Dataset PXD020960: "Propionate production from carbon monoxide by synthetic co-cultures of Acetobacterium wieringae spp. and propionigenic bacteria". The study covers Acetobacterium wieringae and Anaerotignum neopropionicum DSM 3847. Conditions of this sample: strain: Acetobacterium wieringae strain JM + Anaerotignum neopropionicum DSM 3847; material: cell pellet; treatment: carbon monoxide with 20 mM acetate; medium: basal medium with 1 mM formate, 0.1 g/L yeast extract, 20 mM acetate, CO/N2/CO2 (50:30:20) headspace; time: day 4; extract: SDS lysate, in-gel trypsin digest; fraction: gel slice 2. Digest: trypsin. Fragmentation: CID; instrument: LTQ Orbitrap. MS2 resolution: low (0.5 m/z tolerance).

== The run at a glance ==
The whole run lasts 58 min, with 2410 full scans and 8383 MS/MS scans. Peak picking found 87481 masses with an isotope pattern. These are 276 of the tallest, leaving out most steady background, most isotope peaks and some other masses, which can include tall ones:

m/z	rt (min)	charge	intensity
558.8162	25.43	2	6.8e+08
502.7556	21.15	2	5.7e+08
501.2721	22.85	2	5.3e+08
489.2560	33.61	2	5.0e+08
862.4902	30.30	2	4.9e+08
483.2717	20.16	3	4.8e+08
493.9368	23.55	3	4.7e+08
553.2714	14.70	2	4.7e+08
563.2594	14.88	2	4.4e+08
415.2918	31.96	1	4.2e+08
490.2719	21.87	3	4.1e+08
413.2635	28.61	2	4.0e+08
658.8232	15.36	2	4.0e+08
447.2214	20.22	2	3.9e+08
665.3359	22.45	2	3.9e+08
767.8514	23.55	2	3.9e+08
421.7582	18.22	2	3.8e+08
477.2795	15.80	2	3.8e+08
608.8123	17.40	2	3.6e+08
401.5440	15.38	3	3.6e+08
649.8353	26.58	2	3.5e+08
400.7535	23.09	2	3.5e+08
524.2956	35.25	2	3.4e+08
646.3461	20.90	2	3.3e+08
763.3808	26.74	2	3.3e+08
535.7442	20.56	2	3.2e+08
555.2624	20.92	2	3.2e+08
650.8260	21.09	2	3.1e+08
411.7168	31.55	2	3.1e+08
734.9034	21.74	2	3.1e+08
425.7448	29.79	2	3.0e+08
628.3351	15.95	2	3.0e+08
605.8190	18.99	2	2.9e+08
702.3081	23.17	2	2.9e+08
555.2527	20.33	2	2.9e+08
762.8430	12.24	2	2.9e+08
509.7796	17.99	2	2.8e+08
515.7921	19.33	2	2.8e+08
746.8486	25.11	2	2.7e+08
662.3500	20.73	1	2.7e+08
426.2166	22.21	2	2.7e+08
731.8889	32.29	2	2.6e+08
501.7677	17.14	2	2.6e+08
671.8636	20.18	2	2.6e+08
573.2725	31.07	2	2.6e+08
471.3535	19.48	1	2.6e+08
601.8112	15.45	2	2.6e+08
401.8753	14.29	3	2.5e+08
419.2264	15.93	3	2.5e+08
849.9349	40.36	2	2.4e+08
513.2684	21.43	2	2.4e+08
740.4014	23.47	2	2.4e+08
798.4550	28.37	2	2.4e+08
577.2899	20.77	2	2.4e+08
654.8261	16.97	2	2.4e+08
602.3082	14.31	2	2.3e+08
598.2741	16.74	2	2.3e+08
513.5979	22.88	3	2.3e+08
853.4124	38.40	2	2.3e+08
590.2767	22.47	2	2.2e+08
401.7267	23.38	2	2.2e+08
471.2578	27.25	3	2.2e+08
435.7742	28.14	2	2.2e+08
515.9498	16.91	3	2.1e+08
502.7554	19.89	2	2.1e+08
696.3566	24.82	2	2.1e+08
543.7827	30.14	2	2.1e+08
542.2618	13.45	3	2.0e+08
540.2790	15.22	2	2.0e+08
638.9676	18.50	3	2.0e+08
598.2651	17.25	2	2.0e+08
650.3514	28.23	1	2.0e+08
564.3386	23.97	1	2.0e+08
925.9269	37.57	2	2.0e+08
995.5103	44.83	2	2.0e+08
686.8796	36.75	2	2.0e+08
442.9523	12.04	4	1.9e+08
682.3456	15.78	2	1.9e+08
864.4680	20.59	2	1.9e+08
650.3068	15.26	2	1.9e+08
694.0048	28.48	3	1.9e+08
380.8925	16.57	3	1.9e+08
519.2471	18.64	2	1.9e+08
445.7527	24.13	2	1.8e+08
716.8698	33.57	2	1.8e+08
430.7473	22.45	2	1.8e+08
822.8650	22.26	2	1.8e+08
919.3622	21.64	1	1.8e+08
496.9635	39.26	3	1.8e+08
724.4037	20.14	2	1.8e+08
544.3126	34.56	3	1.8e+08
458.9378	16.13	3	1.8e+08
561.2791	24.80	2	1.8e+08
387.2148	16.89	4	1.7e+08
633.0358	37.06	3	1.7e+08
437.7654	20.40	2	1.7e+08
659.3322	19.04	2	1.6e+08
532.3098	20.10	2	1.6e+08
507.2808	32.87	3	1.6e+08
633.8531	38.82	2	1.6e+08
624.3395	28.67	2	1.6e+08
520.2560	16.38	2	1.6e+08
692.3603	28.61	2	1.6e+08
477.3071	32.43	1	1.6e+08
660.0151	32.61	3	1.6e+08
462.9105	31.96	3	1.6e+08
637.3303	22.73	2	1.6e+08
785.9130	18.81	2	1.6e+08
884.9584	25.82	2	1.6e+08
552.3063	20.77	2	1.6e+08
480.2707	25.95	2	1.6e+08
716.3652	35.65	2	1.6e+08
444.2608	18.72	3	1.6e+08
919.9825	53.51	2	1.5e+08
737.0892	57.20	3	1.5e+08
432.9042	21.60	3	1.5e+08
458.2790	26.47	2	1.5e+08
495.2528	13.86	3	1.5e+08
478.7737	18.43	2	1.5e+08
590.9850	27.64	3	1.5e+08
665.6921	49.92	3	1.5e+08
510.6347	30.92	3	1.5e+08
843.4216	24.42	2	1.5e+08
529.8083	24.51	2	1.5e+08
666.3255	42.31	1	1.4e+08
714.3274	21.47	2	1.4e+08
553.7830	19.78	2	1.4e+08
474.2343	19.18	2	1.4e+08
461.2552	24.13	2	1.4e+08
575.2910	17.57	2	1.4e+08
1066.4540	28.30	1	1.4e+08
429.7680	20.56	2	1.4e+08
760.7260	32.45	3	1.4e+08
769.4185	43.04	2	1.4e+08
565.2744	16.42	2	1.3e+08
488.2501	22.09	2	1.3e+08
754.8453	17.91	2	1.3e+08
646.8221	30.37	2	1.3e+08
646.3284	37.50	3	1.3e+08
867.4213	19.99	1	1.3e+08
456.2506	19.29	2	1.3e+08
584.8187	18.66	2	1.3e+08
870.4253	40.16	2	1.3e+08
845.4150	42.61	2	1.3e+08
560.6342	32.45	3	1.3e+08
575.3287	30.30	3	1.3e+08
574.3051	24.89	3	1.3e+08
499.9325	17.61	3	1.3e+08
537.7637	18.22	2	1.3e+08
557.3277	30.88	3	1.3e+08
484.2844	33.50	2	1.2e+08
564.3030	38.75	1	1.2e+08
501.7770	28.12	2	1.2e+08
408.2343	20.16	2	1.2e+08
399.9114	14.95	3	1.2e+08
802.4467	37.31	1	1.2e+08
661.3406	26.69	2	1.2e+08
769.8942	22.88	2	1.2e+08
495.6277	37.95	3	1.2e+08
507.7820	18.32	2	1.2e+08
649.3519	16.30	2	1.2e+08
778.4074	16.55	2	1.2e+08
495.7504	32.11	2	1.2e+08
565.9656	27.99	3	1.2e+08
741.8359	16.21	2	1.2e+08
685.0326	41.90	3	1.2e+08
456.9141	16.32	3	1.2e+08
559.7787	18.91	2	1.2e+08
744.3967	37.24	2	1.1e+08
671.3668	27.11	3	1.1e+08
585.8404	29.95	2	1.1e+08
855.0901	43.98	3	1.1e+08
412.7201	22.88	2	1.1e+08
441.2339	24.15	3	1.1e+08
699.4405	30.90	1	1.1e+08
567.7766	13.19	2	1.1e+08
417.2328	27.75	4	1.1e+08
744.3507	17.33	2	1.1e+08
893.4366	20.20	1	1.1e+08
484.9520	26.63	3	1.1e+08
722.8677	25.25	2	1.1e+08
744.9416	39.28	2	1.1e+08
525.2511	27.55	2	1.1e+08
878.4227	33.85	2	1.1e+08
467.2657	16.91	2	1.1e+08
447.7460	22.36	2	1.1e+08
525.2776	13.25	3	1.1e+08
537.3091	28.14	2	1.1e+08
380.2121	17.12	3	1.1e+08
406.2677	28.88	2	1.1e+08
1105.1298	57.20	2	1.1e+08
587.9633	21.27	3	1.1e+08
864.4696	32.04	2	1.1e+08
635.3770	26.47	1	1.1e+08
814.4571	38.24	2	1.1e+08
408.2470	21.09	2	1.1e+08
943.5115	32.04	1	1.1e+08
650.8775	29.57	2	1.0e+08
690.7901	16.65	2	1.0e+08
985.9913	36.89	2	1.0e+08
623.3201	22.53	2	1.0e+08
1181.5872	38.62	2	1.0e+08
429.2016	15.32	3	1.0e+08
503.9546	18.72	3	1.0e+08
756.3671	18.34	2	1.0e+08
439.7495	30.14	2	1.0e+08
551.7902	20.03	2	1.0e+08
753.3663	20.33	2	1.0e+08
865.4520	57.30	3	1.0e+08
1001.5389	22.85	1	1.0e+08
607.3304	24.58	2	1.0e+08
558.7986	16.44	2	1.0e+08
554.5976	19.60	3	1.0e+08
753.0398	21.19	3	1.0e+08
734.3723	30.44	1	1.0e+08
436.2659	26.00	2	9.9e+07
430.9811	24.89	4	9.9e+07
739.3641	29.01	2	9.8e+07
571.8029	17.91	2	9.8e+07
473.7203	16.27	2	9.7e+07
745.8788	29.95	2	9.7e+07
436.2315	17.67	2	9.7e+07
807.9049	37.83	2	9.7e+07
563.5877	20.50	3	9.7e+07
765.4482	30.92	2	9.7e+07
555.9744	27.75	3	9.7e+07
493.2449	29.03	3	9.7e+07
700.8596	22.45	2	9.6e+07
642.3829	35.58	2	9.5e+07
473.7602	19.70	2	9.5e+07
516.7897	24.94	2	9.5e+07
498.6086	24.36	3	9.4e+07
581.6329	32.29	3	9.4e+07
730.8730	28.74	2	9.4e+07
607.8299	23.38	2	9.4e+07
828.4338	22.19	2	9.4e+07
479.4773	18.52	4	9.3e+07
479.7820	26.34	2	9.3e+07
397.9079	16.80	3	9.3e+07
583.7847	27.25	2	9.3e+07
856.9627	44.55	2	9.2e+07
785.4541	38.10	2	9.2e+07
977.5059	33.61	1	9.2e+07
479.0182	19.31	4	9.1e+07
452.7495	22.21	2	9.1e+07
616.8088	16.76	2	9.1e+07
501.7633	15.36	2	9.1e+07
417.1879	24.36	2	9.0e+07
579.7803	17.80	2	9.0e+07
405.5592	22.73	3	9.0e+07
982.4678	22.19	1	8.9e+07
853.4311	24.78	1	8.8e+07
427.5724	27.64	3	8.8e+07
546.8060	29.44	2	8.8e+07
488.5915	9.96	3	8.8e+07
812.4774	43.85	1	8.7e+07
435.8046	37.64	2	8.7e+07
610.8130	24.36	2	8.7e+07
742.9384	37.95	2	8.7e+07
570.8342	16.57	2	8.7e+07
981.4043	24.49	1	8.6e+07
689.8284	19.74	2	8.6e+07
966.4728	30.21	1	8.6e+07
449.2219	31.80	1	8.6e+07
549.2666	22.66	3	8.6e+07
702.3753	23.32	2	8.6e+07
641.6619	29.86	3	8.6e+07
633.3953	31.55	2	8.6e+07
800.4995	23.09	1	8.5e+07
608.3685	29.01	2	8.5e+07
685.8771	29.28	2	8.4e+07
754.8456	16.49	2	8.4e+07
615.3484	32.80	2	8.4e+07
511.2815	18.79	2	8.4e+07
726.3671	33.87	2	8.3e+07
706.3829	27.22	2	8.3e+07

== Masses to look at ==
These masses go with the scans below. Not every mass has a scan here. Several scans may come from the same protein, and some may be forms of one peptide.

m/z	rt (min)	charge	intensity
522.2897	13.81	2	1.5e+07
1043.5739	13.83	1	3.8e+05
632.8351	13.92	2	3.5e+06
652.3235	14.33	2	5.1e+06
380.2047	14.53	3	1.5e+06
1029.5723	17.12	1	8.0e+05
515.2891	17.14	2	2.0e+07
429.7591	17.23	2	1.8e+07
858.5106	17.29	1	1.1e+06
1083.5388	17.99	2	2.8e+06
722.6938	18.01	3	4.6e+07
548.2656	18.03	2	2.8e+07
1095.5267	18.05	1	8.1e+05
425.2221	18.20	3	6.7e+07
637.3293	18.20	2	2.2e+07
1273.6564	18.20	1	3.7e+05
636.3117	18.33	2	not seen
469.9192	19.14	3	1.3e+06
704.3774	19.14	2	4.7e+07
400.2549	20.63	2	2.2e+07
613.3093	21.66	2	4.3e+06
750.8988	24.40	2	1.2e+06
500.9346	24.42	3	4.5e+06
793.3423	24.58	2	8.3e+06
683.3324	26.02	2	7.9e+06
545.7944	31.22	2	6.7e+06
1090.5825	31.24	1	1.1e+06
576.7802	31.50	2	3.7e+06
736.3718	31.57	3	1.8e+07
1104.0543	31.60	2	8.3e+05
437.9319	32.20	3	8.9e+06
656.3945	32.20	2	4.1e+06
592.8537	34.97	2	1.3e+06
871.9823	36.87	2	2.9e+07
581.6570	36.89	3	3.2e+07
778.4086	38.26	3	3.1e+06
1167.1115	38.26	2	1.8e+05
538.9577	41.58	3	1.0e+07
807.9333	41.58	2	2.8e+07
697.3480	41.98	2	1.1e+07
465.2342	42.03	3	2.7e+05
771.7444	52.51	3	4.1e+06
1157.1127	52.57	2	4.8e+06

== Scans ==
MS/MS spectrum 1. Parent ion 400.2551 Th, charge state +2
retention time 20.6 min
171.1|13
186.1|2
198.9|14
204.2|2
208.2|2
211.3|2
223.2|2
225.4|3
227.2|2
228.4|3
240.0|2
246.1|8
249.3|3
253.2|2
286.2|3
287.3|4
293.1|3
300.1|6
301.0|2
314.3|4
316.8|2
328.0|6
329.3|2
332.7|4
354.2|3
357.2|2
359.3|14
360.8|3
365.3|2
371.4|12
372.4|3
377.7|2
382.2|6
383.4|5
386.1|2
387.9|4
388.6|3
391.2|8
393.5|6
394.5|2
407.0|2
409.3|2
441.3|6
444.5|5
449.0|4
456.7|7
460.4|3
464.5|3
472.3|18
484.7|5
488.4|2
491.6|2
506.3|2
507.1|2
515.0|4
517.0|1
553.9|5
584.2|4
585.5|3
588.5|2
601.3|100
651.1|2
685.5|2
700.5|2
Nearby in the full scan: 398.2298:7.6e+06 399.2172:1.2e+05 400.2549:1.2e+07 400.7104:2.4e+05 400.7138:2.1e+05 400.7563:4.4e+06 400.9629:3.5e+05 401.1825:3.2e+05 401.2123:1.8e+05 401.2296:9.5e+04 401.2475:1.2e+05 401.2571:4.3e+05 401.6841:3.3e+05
Peptide matches:
1) VVEILAR - 0.50
2) VVEIIAR - 0.50
I/L variants: identical fragment masses.
From: Ribonuclease R (rnr, A0ABY6HIG4)
Interpreted peaks, taking the likeliest candidate: 171.1 -> a2; 198.9 -> b2; 246.1 -> y2; 300.1 -> a3; 359.3 -> y3; 391.2 -> parent-H2O 2+; 441.3 -> b4; 472.3 -> y4; 601.3 -> y5

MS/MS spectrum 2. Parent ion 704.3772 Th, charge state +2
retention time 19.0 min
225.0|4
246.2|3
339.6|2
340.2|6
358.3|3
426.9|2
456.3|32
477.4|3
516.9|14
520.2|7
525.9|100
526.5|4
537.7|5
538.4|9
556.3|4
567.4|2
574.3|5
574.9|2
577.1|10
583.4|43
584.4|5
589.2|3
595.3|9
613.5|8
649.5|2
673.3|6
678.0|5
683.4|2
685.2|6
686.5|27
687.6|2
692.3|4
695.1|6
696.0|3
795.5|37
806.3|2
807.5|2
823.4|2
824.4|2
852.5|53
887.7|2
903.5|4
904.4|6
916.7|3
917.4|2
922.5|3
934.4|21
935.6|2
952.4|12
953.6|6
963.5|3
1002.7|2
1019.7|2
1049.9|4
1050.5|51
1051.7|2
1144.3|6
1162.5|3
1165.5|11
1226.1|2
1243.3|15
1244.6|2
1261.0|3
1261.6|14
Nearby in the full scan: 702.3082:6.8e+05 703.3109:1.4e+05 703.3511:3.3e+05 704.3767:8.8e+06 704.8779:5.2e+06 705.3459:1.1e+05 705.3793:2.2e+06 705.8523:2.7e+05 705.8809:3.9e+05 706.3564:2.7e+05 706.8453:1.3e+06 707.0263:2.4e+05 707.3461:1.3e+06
Peptide matches:
1) ELDPTGPNQPIVK - 0.99
From: CO-methylating acetyl-CoA synthase (cdhC, A0A5D0WUM4)
Interpreted peaks: 246.2 -> y2; 340.2 -> b3-H2O; 358.3 -> b3; 426.9 -> y8 2+; 456.3 -> y4; 477.4 -> y9 2+; 516.9 -> y10-H2O 2+; 525.9 -> y10 2+; 538.4 -> b5-H2O; 556.3 -> b5; 567.4 -> y5-NH3; 583.4 -> y11 2+; 595.3 -> b6-H2O; 692.3 -> b7-H2O; 795.5 -> y7; 806.3 -> b8-H2O; 824.4 -> b8; 852.5 -> y8; 934.4 -> b9-H2O; 952.4 -> b9; 1050.5 -> y10; 1051.7 -> y10 13C; 1162.5 -> b11; 1165.5 -> y11; 1244.6 -> b12-NH3; 1261.6 -> b12

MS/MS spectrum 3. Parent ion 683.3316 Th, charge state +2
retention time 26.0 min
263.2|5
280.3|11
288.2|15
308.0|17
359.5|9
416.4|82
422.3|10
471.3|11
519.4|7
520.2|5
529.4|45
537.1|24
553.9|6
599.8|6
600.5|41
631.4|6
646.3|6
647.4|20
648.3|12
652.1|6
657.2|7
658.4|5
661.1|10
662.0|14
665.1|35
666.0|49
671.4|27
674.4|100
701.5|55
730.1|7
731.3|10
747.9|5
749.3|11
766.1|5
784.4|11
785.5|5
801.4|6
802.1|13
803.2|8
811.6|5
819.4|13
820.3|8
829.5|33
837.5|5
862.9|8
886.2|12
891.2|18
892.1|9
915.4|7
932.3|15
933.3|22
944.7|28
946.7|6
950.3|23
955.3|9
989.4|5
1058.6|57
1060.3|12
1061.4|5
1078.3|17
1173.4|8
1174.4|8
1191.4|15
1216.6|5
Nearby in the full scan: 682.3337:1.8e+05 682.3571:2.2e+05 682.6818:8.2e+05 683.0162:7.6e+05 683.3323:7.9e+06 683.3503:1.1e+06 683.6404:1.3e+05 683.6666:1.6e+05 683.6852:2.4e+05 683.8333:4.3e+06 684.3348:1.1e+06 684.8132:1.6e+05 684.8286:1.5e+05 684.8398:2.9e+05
Peptide matches:
1) C(+57.02)FNDQTALGAIR - 0.99
From: Catabolite control protein A (ccpA, A0A1F2PIY2)
Interpreted peaks: 280.3 -> a2; 288.2 -> y2; 308.0 -> b2; 416.4 -> y4; 422.3 -> b3; 529.4 -> y5; 537.1 -> b4; 600.5 -> y6; 647.4 -> b5-H2O; 665.1 -> b5; 674.4 -> parent-H2O 2+; 701.5 -> y7; 749.3 -> b6-NH3; 811.6 -> y8-H2O; 819.4 -> b7-H2O; 829.5 -> y8; 837.5 -> b7; 932.3 -> b8-H2O; 933.3 -> b8-NH3; 944.7 -> y9; 950.3 -> b8; 989.4 -> b9-H2O; 1058.6 -> y10; 1078.3 -> b10; 1174.4 -> b11-NH3; 1191.4 -> b11

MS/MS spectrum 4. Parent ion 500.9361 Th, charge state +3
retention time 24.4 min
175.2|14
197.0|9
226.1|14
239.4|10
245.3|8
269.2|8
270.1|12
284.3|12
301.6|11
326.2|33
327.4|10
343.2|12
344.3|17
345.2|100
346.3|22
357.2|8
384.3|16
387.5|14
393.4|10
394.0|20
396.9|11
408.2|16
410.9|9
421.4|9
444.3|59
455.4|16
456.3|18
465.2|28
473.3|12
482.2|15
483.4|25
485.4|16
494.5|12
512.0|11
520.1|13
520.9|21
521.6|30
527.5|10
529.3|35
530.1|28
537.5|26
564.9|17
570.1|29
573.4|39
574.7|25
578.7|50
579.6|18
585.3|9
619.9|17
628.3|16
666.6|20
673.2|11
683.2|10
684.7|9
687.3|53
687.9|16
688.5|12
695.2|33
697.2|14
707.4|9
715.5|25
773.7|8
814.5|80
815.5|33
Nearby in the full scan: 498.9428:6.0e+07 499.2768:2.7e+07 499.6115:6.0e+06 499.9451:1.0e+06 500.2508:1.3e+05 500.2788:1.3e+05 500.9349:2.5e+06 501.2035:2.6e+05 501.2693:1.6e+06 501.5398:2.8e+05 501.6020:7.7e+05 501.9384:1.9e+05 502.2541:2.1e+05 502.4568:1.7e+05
Peptide matches:
1) LGRWDSVNEVVAR - 0.99
From: CO-methylating acetyl-CoA synthase (cdhC, A0A5D0WUM4)
Interpreted peaks: 175.2 -> y1; 344.3 -> y6 2+; 345.2 -> y3; 394.0 -> y7 2+; 444.3 -> y4; 485.4 -> a4; 529.3 -> b9 2+; 573.4 -> y5; 578.7 -> b10 2+; 628.3 -> b5 or b11 2+; 687.3 -> y6; 715.5 -> b6; 814.5 -> b7; 815.5 -> b7 13C

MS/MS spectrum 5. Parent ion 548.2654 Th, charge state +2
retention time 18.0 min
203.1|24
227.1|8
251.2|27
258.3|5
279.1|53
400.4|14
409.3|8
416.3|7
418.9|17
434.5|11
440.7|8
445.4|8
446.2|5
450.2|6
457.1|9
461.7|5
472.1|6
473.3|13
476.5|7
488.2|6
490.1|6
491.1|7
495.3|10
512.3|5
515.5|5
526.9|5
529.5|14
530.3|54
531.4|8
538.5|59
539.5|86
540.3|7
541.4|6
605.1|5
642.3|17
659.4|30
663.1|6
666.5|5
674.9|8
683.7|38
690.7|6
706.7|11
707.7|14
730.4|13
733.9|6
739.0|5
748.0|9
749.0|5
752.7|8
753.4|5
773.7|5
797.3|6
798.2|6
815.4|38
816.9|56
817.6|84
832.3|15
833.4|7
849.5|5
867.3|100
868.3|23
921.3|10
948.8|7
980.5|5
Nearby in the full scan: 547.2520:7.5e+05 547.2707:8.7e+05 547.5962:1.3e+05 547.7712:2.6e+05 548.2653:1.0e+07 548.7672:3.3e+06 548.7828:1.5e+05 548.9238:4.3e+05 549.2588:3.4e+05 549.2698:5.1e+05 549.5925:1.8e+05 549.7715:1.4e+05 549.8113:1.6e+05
Peptide matches:
1) FMSAEGGLQR - 0.99
From: CO-methylating acetyl-CoA synthase (cdhC, A0A5D0WUM4)
Interpreted peaks: 251.2 -> a2; 279.1 -> b2; 400.4 -> y8-H2O 2+; 409.3 -> y8 2+ or a4; 416.3 -> y3; 473.3 -> y4; 512.3 -> y5-H2O; 530.3 -> y5; 531.4 -> y5 13C; 539.5 -> parent-H2O 2+; 642.3 -> y6-NH3; 659.4 -> y6; 730.4 -> y7; 817.6 -> y8; 921.3 -> b9

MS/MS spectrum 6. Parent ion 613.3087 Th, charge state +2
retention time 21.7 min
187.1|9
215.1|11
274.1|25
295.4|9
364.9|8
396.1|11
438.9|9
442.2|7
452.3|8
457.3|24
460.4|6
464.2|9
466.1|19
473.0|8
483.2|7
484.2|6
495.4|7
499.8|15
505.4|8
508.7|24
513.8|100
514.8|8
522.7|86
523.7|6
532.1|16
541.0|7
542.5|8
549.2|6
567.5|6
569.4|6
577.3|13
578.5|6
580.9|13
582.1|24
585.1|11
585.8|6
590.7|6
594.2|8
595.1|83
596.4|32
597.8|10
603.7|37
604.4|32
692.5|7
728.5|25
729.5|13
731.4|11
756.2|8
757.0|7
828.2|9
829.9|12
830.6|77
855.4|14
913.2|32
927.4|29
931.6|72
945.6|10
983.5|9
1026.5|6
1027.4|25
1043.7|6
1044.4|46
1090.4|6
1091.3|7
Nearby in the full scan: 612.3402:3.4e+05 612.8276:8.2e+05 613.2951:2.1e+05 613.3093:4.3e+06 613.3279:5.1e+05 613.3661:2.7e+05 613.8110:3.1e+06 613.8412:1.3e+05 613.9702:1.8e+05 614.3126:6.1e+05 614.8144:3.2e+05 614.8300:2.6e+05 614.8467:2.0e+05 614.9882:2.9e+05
Peptide matches:
1) VVDKC(+57.02)EVTIY - 0.99
From: CO-methylating acetyl-CoA synthase (cdhC, A0A5D0WUM4)
Interpreted peaks: 396.1 -> y3; 442.2 -> b4; 495.4 -> y4; 522.7 -> b9 2+; 585.1 -> b5-NH3; 604.4 -> parent-H2O 2+; 731.4 -> b6; 830.6 -> b7; 913.2 -> b8-H2O; 931.6 -> b8; 1026.5 -> b9-H2O; 1027.4 -> y8; 1044.4 -> b9

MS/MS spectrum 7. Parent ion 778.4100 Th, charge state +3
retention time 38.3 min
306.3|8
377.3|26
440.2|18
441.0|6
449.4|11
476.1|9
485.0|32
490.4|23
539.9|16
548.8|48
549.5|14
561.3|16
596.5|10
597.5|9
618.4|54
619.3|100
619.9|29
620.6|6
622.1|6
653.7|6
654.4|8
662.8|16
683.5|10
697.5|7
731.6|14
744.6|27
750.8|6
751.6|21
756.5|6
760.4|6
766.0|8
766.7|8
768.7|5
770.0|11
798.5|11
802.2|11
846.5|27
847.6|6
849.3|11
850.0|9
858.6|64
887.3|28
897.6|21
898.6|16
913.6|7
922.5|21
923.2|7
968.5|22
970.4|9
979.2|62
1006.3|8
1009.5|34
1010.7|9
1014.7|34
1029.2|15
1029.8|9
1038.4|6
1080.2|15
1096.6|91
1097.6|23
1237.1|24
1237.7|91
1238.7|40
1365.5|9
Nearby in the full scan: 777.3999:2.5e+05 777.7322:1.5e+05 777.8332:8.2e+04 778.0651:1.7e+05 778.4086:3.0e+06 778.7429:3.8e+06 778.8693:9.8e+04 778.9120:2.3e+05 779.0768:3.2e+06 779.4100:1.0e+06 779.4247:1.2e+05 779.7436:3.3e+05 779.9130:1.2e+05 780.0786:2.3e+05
Peptide matches:
1) TRPQITTVAQPMYDIGAIAMR - 0.99
From: Catabolite control protein A (ccpA, A0A1F2PIY2)
Interpreted peaks: 306.3 -> y2; 377.3 -> y3; 449.4 -> b8 2+; 485.0 -> b9 2+; 490.4 -> y4; 539.9 -> b10-H2O 2+; 548.8 -> b10 2+; 561.3 -> y5; 596.5 -> b5; 618.4 -> y6; 619.3 -> y11 2+; 662.8 -> b12 2+; 683.5 -> y12 2+; 697.5 -> b6; 731.6 -> y7; 744.6 -> b13 2+; 768.7 -> y14 2+; 798.5 -> b7; 802.2 -> b14 2+; 846.5 -> y8; 847.6 -> y8 13C; 858.6 -> b15 2+; 887.3 -> b16 2+; 897.6 -> b8; 898.6 -> b8 13C; 913.6 -> b17-H2O 2+; 922.5 -> b17 2+; 968.5 -> b9; 979.2 -> b18 2+; 1009.5 -> y9; 1014.7 -> b19 2+; 1038.4 -> y19 2+; 1080.2 -> b20 2+; 1096.6 -> b10; 1097.6 -> b10 13C; 1237.7 -> y11; 1238.7 -> y11 13C; 1365.5 -> y12

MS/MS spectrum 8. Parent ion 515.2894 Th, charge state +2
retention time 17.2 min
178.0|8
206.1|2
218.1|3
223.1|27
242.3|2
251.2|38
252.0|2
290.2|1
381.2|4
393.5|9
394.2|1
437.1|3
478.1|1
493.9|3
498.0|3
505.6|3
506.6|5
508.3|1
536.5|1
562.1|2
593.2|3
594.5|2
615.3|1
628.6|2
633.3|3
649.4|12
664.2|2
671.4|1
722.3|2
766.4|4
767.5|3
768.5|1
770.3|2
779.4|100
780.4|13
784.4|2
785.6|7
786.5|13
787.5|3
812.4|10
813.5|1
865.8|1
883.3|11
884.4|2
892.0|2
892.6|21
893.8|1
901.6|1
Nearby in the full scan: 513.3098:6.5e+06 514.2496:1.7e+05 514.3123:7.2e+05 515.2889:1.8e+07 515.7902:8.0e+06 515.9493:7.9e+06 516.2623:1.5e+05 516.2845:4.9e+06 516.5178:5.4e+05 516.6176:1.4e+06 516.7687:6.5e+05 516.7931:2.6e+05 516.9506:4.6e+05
Peptide matches:
1) HIGEVLYAK - 0.99
From: CO-methylating acetyl-CoA synthase (cdhC, A0A5D0WUM4)
Interpreted peaks: 218.1 -> y2; 223.1 -> a2; 251.2 -> b2; 381.2 -> y3; 437.1 -> b4; 593.2 -> y5; 649.4 -> b6; 779.4 -> y7; 780.4 -> y7 13C; 812.4 -> b7; 813.5 -> b7 13C; 883.3 -> b8; 884.4 -> b8 13C; 892.6 -> y8; 893.8 -> y8 13C

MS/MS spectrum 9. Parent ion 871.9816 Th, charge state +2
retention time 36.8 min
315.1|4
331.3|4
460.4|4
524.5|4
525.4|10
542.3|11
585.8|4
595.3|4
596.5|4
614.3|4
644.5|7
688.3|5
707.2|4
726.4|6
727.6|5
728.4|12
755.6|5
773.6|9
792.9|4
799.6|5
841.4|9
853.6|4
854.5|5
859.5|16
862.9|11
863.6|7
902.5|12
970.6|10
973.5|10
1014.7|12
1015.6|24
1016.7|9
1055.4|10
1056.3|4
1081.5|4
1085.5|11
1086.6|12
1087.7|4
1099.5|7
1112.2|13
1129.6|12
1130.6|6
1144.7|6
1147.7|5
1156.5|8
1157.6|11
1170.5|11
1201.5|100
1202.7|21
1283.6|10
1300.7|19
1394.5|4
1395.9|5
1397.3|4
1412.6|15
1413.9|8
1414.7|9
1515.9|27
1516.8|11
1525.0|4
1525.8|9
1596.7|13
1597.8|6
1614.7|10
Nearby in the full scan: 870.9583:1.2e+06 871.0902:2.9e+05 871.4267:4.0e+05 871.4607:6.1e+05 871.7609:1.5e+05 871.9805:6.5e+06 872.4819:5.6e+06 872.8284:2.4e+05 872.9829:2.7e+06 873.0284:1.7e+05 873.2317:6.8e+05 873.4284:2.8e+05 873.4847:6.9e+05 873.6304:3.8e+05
Peptide matches:
1) KVTNVGELEEALELAK - 0.99
From: CO-methylating acetyl-CoA synthase (cdhC, A0A5D0WUM4)
Interpreted peaks: 331.3 -> y3; 460.4 -> y4; 542.3 -> b5; 585.8 -> b11 2+; 644.5 -> y6; 728.4 -> b7; 773.6 -> y7; 841.4 -> b8; 862.9 -> parent-H2O 2+; 902.5 -> y8; 970.6 -> b9; 1015.6 -> y9; 1016.7 -> y9 13C; 1081.5 -> b10-H2O; 1099.5 -> b10; 1170.5 -> b11; 1201.5 -> y11; 1202.7 -> y11 13C; 1283.6 -> b12; 1300.7 -> y12; 1412.6 -> b13; 1414.7 -> y13; 1515.9 -> y14; 1516.8 -> y14 13C; 1525.8 -> b14; 1596.7 -> b15; 1614.7 -> y15

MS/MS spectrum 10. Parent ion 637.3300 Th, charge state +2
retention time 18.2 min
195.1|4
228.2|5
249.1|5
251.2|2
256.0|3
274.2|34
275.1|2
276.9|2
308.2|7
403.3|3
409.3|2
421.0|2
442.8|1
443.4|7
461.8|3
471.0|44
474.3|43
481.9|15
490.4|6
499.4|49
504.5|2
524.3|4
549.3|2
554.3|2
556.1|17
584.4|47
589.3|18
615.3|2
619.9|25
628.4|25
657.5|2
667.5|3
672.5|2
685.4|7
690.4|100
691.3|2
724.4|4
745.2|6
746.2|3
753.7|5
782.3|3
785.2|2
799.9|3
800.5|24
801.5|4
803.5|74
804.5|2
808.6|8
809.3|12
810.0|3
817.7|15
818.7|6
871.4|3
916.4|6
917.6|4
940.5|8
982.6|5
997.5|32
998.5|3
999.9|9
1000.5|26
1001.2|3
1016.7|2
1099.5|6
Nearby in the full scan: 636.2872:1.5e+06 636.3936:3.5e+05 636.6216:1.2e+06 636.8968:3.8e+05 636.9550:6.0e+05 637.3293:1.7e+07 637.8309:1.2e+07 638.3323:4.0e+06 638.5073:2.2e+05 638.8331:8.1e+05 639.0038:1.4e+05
Peptide matches:
1) YLGHITDAEVR - 0.99
From: CO-methylating acetyl-CoA synthase (cdhC, A0A5D0WUM4)
Interpreted peaks: 249.1 -> a2; 274.2 -> y2; 403.3 -> y3; 443.4 -> a4; 471.0 -> y8 2+; 474.3 -> y4; 499.4 -> y9 2+; 556.1 -> y10 2+; 584.4 -> b5; 589.3 -> y5; 628.4 -> parent-H2O 2+; 667.5 -> b6-H2O; 685.4 -> b6; 690.4 -> y6; 691.3 -> y6 13C; 800.5 -> b7; 801.5 -> b7 13C; 803.5 -> y7; 804.5 -> y7 13C; 871.4 -> b8; 940.5 -> y8; 982.6 -> b9-H2O; 997.5 -> y9; 998.5 -> y9 13C; 1000.5 -> b9; 1099.5 -> b10

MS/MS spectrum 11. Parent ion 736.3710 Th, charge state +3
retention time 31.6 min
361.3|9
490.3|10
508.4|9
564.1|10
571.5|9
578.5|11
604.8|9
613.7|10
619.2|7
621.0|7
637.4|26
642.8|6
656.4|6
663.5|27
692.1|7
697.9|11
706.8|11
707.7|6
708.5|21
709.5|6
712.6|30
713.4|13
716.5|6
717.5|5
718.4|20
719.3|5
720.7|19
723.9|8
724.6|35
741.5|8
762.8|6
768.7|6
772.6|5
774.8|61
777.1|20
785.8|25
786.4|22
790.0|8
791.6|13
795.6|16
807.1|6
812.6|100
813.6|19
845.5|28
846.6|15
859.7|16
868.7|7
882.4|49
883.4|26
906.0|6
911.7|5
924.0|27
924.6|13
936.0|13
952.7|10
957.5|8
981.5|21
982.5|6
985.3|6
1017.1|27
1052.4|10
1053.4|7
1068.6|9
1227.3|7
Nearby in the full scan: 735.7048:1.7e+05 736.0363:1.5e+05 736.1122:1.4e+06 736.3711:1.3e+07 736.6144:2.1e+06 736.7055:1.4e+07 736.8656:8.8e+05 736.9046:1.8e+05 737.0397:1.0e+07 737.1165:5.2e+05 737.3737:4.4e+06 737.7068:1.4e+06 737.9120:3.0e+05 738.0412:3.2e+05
Peptide matches:
1) IKVTEIDC(+57.02)PVAVSSAFEGER - 0.99
From: CO-methylating acetyl-CoA synthase (cdhC, A0A5D0WUM4)
Interpreted peaks: 361.3 -> y3; 490.3 -> y4; 571.5 -> b5; 578.5 -> b10 2+; 637.4 -> y5; 663.5 -> b12 2+; 697.9 -> b13-H2O 2+; 706.8 -> b13 2+; 708.5 -> y6; 709.5 -> y6 13C; 741.5 -> b14-H2O 2+; 762.8 -> y14 2+; 777.1 -> b15-H2O 2+; 786.4 -> b15 2+; 795.6 -> y7; 859.7 -> b16 2+; 882.4 -> y8; 883.4 -> y8 13C; 924.0 -> b17 2+; 952.7 -> b18 2+; 981.5 -> y9; 982.5 -> y9 13C; 1017.1 -> b19 2+

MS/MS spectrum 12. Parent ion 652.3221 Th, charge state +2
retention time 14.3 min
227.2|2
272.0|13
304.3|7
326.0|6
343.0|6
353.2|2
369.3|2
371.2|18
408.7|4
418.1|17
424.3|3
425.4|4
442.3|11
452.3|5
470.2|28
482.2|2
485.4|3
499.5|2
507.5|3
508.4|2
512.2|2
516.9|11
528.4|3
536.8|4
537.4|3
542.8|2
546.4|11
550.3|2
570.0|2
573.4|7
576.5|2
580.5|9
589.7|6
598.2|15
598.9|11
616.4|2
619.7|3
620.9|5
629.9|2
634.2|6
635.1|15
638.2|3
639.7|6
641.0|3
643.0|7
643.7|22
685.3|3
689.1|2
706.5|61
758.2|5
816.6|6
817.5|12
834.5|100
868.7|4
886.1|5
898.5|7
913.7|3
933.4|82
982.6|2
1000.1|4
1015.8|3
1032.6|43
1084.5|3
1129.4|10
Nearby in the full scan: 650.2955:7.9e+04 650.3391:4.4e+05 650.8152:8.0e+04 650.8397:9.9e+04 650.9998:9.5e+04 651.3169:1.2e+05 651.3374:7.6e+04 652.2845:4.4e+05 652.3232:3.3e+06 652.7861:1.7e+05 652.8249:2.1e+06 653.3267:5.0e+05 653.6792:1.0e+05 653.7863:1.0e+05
Peptide matches:
1) TGIVVQC(+57.02)QNER - 0.99
From: Peptide chain release factor 2 (prfB, A0ABY6HJD3)
Interpreted peaks: 272.0 -> b3; 353.2 -> b4-H2O; 371.2 -> b4; 418.1 -> y3; 442.3 -> a5; 452.3 -> b5-H2O; 470.2 -> b5; 516.9 -> y8 2+; 546.4 -> y4; 598.2 -> b6; 706.5 -> y5; 758.2 -> b7; 834.5 -> y6; 933.4 -> y7; 1032.6 -> y8; 1129.4 -> b10

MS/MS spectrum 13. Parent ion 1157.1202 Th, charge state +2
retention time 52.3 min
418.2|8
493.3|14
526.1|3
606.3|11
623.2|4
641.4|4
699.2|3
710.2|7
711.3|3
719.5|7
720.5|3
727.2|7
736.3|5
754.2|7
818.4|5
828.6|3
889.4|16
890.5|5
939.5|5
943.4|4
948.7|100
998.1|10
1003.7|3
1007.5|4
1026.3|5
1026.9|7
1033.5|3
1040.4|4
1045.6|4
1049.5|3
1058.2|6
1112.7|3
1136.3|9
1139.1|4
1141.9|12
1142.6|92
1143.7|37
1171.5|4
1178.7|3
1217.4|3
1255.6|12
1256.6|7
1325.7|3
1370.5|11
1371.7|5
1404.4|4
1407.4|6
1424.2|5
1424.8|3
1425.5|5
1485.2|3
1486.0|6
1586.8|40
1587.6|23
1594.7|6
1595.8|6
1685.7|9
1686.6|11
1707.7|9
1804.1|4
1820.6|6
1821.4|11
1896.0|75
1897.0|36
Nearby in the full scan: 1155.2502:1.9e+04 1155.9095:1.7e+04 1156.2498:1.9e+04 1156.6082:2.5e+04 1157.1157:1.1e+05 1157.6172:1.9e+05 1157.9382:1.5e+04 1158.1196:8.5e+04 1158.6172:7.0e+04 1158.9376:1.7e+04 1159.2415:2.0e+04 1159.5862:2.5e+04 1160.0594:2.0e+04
Peptide matches:
1) NFGVPLVTDDIPGVAVIIGEC(+57.02)K - 0.90
From: CO-methylating acetyl-CoA synthase (cdhC, A0A5D0WUM4)
Interpreted peaks: 418.2 -> b4; 493.3 -> y4; 606.3 -> y5; 710.2 -> b7-NH3; 711.3 -> b7-NH3 13C; 719.5 -> y6; 720.5 -> y6 13C; 727.2 -> b7; 818.4 -> y7; 828.6 -> b8; 889.4 -> y8; 890.5 -> y8 13C; 943.4 -> b9; 948.7 -> y18 2+; 998.1 -> y19 2+; 1040.4 -> b10-H2O; 1045.6 -> y10; 1142.6 -> y11; 1143.7 -> y11 13C; 1171.5 -> b11; 1255.6 -> y12; 1256.6 -> y12 13C; 1325.7 -> b13; 1370.5 -> y13; 1371.7 -> y13 13C; 1424.8 -> b14; 1586.8 -> y15; 1587.6 -> y15 13C; 1594.7 -> b16; 1595.8 -> b16 13C; 1685.7 -> y16; 1686.6 -> y16 13C; 1707.7 -> b17; 1804.1 -> b18-NH3; 1896.0 -> y18; 1897.0 -> y18 13C

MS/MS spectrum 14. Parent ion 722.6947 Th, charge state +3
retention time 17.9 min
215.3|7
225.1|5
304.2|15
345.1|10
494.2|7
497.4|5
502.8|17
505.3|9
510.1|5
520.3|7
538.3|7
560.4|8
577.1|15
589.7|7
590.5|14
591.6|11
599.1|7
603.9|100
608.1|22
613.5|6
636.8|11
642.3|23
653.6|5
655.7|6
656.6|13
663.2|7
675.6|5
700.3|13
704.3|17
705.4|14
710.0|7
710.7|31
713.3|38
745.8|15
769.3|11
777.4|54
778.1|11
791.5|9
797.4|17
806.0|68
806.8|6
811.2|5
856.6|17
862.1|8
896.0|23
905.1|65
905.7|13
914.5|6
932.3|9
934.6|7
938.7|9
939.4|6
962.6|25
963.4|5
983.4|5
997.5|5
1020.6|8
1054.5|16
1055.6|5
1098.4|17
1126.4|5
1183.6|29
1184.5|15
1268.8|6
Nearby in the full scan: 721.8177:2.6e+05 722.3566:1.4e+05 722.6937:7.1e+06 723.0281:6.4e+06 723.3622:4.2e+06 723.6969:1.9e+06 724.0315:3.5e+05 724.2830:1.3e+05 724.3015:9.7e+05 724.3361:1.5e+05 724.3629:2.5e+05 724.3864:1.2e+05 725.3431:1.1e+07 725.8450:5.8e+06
Compared with scan 2, this peptide measures about 758.32 Da heavier. Shifted by that mass, divided by the ion's charge: that scan's y8 2+ to 806.0 (y15 2+ here), y9 2+ to 856.6 (y16 2+ here), y10 2+ to 905.1 (y17 2+ here), y11 2+ to 962.6 (y18 2+ here).
Peptide matches:
1) ELDPTGPNQPIVKGEATDER - 0.99
From: CO-methylating acetyl-CoA synthase (cdhC, A0A5D0WUM4)
Interpreted peaks: 215.3 -> a2; 225.1 -> b2-H2O; 304.2 -> y2; 502.8 -> y9 2+; 520.3 -> y4; 538.3 -> b5-H2O; 603.9 -> y17 3+; 608.1 -> y11 2+; 613.5 -> b6; 642.3 -> y18 3+; 710.7 -> b7; 777.4 -> y7; 806.0 -> y15 2+; 856.6 -> y16 2+; 896.0 -> y17-H2O 2+; 905.1 -> y17 2+; 932.3 -> b18 2+; 934.6 -> b9-H2O; 962.6 -> y18 2+

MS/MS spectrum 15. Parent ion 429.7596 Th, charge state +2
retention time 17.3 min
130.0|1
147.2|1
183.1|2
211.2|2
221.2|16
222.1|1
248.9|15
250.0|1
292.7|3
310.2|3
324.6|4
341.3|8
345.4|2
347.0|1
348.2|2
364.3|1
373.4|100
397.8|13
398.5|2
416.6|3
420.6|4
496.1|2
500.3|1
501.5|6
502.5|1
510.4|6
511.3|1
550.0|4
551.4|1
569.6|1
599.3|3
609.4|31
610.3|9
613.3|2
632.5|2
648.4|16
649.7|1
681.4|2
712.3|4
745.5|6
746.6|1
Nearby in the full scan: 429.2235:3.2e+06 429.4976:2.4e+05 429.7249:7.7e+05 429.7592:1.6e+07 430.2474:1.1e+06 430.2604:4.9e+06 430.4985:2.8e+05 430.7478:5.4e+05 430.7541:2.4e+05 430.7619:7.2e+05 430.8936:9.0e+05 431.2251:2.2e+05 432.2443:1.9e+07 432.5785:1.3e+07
Peptide matches:
1) LPM(+15.99)GVVVK - 0.99
From: CO-methylating acetyl-CoA synthase (cdhC, A0A5D0WUM4)
Interpreted peaks: 324.6 -> y6 2+; 373.4 -> y7 2+; 501.5 -> y5; 502.5 -> y5 13C; 613.3 -> b6; 648.4 -> y6; 712.3 -> b7; 745.5 -> y7; 746.6 -> y7 13C

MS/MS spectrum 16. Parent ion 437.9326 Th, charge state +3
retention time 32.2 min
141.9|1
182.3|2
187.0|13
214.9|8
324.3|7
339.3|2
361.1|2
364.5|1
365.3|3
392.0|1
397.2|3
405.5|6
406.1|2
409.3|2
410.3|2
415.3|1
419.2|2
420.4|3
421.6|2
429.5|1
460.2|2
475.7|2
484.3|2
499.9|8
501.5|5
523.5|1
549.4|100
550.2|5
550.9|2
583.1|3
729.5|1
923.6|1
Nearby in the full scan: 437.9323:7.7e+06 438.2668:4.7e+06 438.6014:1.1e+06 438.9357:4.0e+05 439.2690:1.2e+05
Peptide matches:
1) DVVRLPMGVVVK - 0.99
From: CO-methylating acetyl-CoA synthase (cdhC, A0A5D0WUM4)
Interpreted peaks: 187.0 -> a2; 214.9 -> b2; 365.3 -> y7 2+; 397.2 -> b7-H2O 2+; 499.9 -> y9 2+; 549.4 -> y10 2+

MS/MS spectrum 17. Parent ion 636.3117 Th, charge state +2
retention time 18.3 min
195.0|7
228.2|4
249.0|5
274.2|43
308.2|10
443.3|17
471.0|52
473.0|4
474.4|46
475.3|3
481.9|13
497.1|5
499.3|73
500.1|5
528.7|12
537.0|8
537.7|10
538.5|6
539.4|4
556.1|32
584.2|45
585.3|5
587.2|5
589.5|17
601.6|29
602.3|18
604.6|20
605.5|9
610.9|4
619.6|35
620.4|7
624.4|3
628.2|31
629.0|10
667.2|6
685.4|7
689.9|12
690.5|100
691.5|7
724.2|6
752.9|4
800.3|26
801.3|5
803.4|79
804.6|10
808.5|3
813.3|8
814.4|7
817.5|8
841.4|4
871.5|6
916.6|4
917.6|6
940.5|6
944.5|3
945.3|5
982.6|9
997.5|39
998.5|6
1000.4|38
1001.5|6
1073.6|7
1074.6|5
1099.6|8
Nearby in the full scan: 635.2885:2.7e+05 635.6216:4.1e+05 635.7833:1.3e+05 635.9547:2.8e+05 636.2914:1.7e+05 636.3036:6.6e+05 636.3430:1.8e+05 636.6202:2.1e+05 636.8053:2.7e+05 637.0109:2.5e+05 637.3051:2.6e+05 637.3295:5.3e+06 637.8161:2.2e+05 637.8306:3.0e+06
Peptide matches:
1) C(+57.02)LGHITDAEVR at M+1 - 0.90
From: a variant or close relative of CO-methylating acetyl-CoA synthase (cdhC, A0A5D0WUM4)
Interpreted peaks: 274.2 -> b2 or y2; 471.0 -> y8 2+; 474.4 -> y4; 475.3 -> y4 13C; 499.3 -> y9 2+ or b9 2+; 556.1 -> y10 2+; 589.5 -> y5; 690.5 -> y6; 691.5 -> y6 13C; 803.4 -> y7; 804.6 -> y7 13C; 940.5 -> y8; 997.5 -> y9 or b9

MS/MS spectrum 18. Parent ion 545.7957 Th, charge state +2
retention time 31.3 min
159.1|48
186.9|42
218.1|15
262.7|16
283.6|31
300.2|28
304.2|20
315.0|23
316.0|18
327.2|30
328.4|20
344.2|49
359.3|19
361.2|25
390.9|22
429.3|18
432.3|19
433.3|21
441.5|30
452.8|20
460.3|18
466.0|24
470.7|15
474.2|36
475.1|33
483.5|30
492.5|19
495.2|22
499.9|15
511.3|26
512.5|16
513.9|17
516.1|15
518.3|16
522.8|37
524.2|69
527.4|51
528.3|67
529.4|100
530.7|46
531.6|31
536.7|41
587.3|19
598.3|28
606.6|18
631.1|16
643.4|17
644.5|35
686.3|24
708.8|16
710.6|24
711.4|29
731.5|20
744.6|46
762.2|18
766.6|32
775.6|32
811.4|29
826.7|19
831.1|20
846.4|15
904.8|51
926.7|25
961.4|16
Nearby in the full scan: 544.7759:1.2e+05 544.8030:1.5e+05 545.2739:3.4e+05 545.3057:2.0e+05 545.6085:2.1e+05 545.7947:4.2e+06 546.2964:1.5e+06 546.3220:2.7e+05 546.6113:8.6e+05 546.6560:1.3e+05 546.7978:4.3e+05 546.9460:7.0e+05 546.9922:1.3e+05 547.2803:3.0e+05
Peptide matches:
1) DAEMLATIVK - 0.95
From: CO-methylating acetyl-CoA synthase (cdhC, A0A5D0WUM4)
Interpreted peaks: 159.1 -> a2; 359.3 -> y3; 429.3 -> b4-H2O; 460.3 -> y4; 536.7 -> parent-H2O 2+; 644.5 -> y6; 775.6 -> y7; 904.8 -> y8

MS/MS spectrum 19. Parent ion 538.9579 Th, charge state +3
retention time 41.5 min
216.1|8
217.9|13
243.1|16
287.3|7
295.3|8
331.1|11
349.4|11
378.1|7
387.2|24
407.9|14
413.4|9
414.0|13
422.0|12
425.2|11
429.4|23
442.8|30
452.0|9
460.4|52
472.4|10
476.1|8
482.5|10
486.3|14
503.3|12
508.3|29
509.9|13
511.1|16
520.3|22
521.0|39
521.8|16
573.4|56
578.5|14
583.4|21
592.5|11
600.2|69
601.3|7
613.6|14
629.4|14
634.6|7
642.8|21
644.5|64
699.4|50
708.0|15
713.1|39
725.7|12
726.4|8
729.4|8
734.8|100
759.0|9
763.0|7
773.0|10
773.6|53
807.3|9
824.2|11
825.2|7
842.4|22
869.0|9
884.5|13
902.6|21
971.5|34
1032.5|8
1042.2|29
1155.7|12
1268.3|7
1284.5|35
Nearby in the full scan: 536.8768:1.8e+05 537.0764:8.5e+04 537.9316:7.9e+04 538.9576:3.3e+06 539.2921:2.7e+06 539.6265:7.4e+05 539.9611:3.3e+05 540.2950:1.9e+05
Relative to scan 9, the neutral mass is about 128.10 Da lighter. Recurring here: that scan's y3, y4, y6, y7 and y8. Shifted by that mass: that scan's b7 to 600.2 (b6 here), b8 to 713.1 (b7 here), b9 to 842.4 (b8 here), b10 to 971.5 (b9 here), b12 to 1155.7 (b11 here).
Peptide matches:
1) VTNVGELEEALELAK - 0.99
From: CO-methylating acetyl-CoA synthase (cdhC, A0A5D0WUM4)
Interpreted peaks: 217.9 -> y2; 331.1 -> y3; 378.1 -> y7-H2O 2+; 387.2 -> y7 2+; 422.0 -> b8 2+; 442.8 -> y8-H2O 2+; 452.0 -> y8 2+; 460.4 -> y4; 486.3 -> b9 2+; 508.3 -> y9 2+; 573.4 -> y5; 578.5 -> b11 2+; 592.5 -> y11-H2O 2+; 600.2 -> b6; 642.8 -> b12 2+; 644.5 -> y6; 699.4 -> b13 2+; 708.0 -> y13 2+; 713.1 -> b7; 734.8 -> b14 2+; 773.6 -> y7; 842.4 -> b8; 902.6 -> y8; 971.5 -> b9; 1155.7 -> b11; 1284.5 -> b12

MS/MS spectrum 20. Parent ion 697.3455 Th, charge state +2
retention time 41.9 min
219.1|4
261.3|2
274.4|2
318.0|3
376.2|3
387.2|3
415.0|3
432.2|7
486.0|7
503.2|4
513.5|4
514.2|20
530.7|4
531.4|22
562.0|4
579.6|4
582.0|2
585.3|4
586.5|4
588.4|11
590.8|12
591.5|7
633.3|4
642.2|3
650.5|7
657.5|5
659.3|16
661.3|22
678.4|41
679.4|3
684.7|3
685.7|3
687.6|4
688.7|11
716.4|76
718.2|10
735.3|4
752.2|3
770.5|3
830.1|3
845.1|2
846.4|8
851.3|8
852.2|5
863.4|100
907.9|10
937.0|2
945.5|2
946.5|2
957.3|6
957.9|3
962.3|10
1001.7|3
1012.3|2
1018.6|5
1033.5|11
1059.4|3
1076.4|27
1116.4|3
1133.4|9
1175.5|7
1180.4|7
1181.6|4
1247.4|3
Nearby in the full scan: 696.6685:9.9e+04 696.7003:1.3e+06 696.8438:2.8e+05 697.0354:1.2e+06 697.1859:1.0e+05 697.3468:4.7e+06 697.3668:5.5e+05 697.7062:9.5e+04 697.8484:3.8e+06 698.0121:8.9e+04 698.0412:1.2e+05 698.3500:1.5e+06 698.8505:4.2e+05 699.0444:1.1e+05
Peptide matches:
1) AFVNVFGPWDNK - 0.99
From: CO-methylating acetyl-CoA synthase (cdhC, A0A5D0WUM4)
Interpreted peaks: 219.1 -> b2; 261.3 -> y2; 318.0 -> b3; 376.2 -> y3; 503.2 -> a5; 514.2 -> b5-NH3; 531.4 -> b5; 588.4 -> y10 2+; 642.2 -> y5-NH3; 659.3 -> y5; 661.3 -> b6-NH3; 678.4 -> b6; 679.4 -> b6 13C; 716.4 -> y6; 718.2 -> b7-NH3; 735.3 -> b7; 846.4 -> y7-NH3; 863.4 -> y7; 962.3 -> y8; 1018.6 -> b9; 1059.4 -> y9-NH3; 1076.4 -> y9; 1116.4 -> b10-NH3; 1133.4 -> b10; 1175.5 -> y10; 1247.4 -> b11

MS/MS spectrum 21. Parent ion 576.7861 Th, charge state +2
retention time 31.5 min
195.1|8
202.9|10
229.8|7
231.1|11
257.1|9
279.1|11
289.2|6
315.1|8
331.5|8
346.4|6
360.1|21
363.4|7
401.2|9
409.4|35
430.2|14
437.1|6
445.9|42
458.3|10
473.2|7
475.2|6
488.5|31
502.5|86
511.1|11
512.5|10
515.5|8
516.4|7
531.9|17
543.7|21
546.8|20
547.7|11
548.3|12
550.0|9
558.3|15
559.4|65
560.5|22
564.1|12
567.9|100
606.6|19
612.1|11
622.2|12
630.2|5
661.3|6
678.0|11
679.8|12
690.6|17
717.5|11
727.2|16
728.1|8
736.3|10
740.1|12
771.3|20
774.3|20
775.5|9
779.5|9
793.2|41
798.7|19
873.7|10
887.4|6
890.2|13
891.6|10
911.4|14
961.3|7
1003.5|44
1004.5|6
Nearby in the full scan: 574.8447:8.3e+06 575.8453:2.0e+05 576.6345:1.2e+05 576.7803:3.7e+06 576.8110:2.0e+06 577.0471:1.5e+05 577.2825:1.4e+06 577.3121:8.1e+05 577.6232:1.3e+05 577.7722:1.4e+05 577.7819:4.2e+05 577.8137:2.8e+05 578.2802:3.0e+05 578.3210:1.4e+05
Peptide matches:
1) GHPALAMDPIM - 0.90
From: CO-methylating acetyl-CoA synthase (cdhC, A0A5D0WUM4)
Interpreted peaks: 195.1 -> b2; 360.1 -> y3; 445.9 -> b9 2+; 475.2 -> y4; 502.5 -> b10 2+; 548.3 -> y10 2+; 567.9 -> parent-H2O 2+; 793.2 -> b8; 890.2 -> b9; 1003.5 -> b10; 1004.5 -> b10 13C

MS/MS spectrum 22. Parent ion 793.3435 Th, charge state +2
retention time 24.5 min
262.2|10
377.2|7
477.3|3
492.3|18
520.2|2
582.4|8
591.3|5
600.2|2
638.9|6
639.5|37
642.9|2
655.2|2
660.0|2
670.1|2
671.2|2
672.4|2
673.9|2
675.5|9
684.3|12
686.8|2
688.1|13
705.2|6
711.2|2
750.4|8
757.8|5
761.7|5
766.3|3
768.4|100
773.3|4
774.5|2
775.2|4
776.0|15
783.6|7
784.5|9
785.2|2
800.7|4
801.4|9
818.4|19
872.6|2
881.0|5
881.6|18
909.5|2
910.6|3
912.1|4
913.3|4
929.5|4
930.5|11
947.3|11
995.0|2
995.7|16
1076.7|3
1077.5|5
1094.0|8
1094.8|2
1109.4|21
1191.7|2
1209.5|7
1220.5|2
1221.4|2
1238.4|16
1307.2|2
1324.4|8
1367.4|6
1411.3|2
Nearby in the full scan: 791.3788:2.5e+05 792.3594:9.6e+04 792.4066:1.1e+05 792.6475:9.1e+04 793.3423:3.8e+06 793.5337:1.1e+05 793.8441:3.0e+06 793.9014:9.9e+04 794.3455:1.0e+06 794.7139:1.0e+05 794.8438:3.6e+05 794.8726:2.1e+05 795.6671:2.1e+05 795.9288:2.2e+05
Peptide matches:
1) AFEENNIEFDDSR - 0.99
From: Catabolite control protein A (ccpA, A0A1F2PIY2)
Interpreted peaks: 262.2 -> y2; 377.2 -> y3; 477.3 -> b4; 492.3 -> y4; 591.3 -> b5; 639.5 -> y5; 675.5 -> y11-H2O 2+; 684.3 -> y11 2+; 705.2 -> b6; 750.4 -> y6-H2O; 757.8 -> y12 2+; 768.4 -> y6; 784.5 -> parent-H2O 2+; 801.4 -> b7-NH3; 818.4 -> b7; 881.6 -> y7; 929.5 -> b8-H2O; 930.5 -> b8-NH3; 947.3 -> b8; 995.7 -> y8; 1077.5 -> b9-NH3; 1109.4 -> y9; 1209.5 -> b10; 1220.5 -> y10-H2O; 1221.4 -> y10-H2O 13C; 1238.4 -> y10; 1324.4 -> b11; 1367.4 -> y11

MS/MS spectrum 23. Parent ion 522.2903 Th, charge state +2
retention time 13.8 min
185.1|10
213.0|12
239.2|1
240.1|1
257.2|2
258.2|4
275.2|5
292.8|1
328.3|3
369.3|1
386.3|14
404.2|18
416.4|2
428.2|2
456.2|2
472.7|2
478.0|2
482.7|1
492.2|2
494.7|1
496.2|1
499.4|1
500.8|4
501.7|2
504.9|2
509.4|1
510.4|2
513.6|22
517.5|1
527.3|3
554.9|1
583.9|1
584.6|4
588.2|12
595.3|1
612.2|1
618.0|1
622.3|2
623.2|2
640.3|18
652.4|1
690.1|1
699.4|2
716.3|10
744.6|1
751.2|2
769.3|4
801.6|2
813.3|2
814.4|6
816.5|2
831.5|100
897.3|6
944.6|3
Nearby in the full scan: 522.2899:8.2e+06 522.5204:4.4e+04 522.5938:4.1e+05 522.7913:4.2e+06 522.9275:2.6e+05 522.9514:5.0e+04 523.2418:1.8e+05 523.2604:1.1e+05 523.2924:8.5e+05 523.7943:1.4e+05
Peptide matches:
1) VIDQAIEQK - 0.99
From: CO-methylating acetyl-CoA synthase (cdhC, A0A5D0WUM4)
Interpreted peaks: 185.1 -> a2; 213.0 -> b2; 257.2 -> y2-H2O; 258.2 -> y2-NH3; 275.2 -> y2; 328.3 -> b3; 404.2 -> y3; 416.4 -> y7 2+; 428.2 -> a4; 456.2 -> b4; 472.7 -> y8 2+; 513.6 -> parent-H2O 2+; 527.3 -> b5; 588.2 -> y5; 623.2 -> b6-NH3; 640.3 -> b6; 699.4 -> y6-NH3; 716.3 -> y6; 769.3 -> b7; 814.4 -> y7-NH3; 831.5 -> y7; 944.6 -> y8

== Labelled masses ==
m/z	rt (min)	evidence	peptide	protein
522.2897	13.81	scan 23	VIDQAIEQK	cdhC
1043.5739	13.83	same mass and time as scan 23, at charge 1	VIDQAIEQK	cdhC
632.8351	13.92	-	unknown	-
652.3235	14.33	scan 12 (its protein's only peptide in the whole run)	TGIVVQC(+57.02)QNER	prfB (rests on one peptide)
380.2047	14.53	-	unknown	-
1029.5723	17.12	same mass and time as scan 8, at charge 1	HIGEVLYAK	cdhC
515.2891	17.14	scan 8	HIGEVLYAK	cdhC
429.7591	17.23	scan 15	LPM(+15.99)GVVVK	cdhC
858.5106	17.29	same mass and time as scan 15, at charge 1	LPM(+15.99)GVVVK	cdhC
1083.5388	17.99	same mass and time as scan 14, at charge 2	ELDPTGPNQPIVKGEATDER	cdhC
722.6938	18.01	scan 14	ELDPTGPNQPIVKGEATDER	cdhC
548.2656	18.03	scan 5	FMSAEGGLQR	cdhC
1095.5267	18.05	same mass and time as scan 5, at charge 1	FMSAEGGLQR	cdhC
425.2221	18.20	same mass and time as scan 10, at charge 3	YLGHITDAEVR	cdhC
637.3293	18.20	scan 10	YLGHITDAEVR	cdhC
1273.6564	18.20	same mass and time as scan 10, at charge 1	YLGHITDAEVR	cdhC
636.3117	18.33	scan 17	C(+57.02)LGHITDAEVR at M+1	a variant or close relative of cdhC
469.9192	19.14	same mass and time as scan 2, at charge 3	ELDPTGPNQPIVK	cdhC
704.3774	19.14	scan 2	ELDPTGPNQPIVK	cdhC
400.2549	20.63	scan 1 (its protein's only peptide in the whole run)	VVEILAR (I or L uncertain)	rnr (rests on one peptide)
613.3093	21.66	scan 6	VVDKC(+57.02)EVTIY	cdhC
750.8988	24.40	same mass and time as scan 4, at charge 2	LGRWDSVNEVVAR	cdhC
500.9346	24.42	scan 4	LGRWDSVNEVVAR	cdhC
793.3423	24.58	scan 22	AFEENNIEFDDSR	ccpA
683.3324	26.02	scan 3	C(+57.02)FNDQTALGAIR	ccpA
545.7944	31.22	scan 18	DAEMLATIVK	cdhC
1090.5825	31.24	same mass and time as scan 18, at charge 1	DAEMLATIVK	cdhC
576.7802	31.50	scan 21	GHPALAMDPIM	cdhC
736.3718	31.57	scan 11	IKVTEIDC(+57.02)PVAVSSAFEGER	cdhC
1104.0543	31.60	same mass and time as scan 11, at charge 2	IKVTEIDC(+57.02)PVAVSSAFEGER	cdhC
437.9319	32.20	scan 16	DVVRLPMGVVVK	cdhC
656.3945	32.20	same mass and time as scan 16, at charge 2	DVVRLPMGVVVK	cdhC
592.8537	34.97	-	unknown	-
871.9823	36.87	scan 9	KVTNVGELEEALELAK	cdhC
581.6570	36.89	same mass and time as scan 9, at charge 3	KVTNVGELEEALELAK	cdhC
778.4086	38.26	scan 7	TRPQITTVAQPMYDIGAIAMR	ccpA
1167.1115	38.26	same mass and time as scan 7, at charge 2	TRPQITTVAQPMYDIGAIAMR	ccpA
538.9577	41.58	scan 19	VTNVGELEEALELAK	cdhC
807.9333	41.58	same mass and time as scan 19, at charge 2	VTNVGELEEALELAK	cdhC
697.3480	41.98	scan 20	AFVNVFGPWDNK	cdhC
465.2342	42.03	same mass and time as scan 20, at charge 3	AFVNVFGPWDNK	cdhC
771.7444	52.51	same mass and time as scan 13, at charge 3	NFGVPLVTDDIPGVAVIIGEC(+57.02)K	cdhC
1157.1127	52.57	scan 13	NFGVPLVTDDIPGVAVIIGEC(+57.02)K	cdhC

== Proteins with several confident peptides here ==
- Scans 2, 4, 5, 6, 8, 9, 10, 11, 13, 14, 15, 16, 17, 18, 19, 20, 21 and 23: 18 peptides of CO-methylating acetyl-CoA synthase (cdhC, A0A5D0WUM4) or of its close relatives.
- Scans 3, 7 and 22: 3 peptides of Catabolite control protein A (ccpA, A0A1F2PIY2). These scans cover residues 203-215, 245-256 and 283-303 of its 336 residues.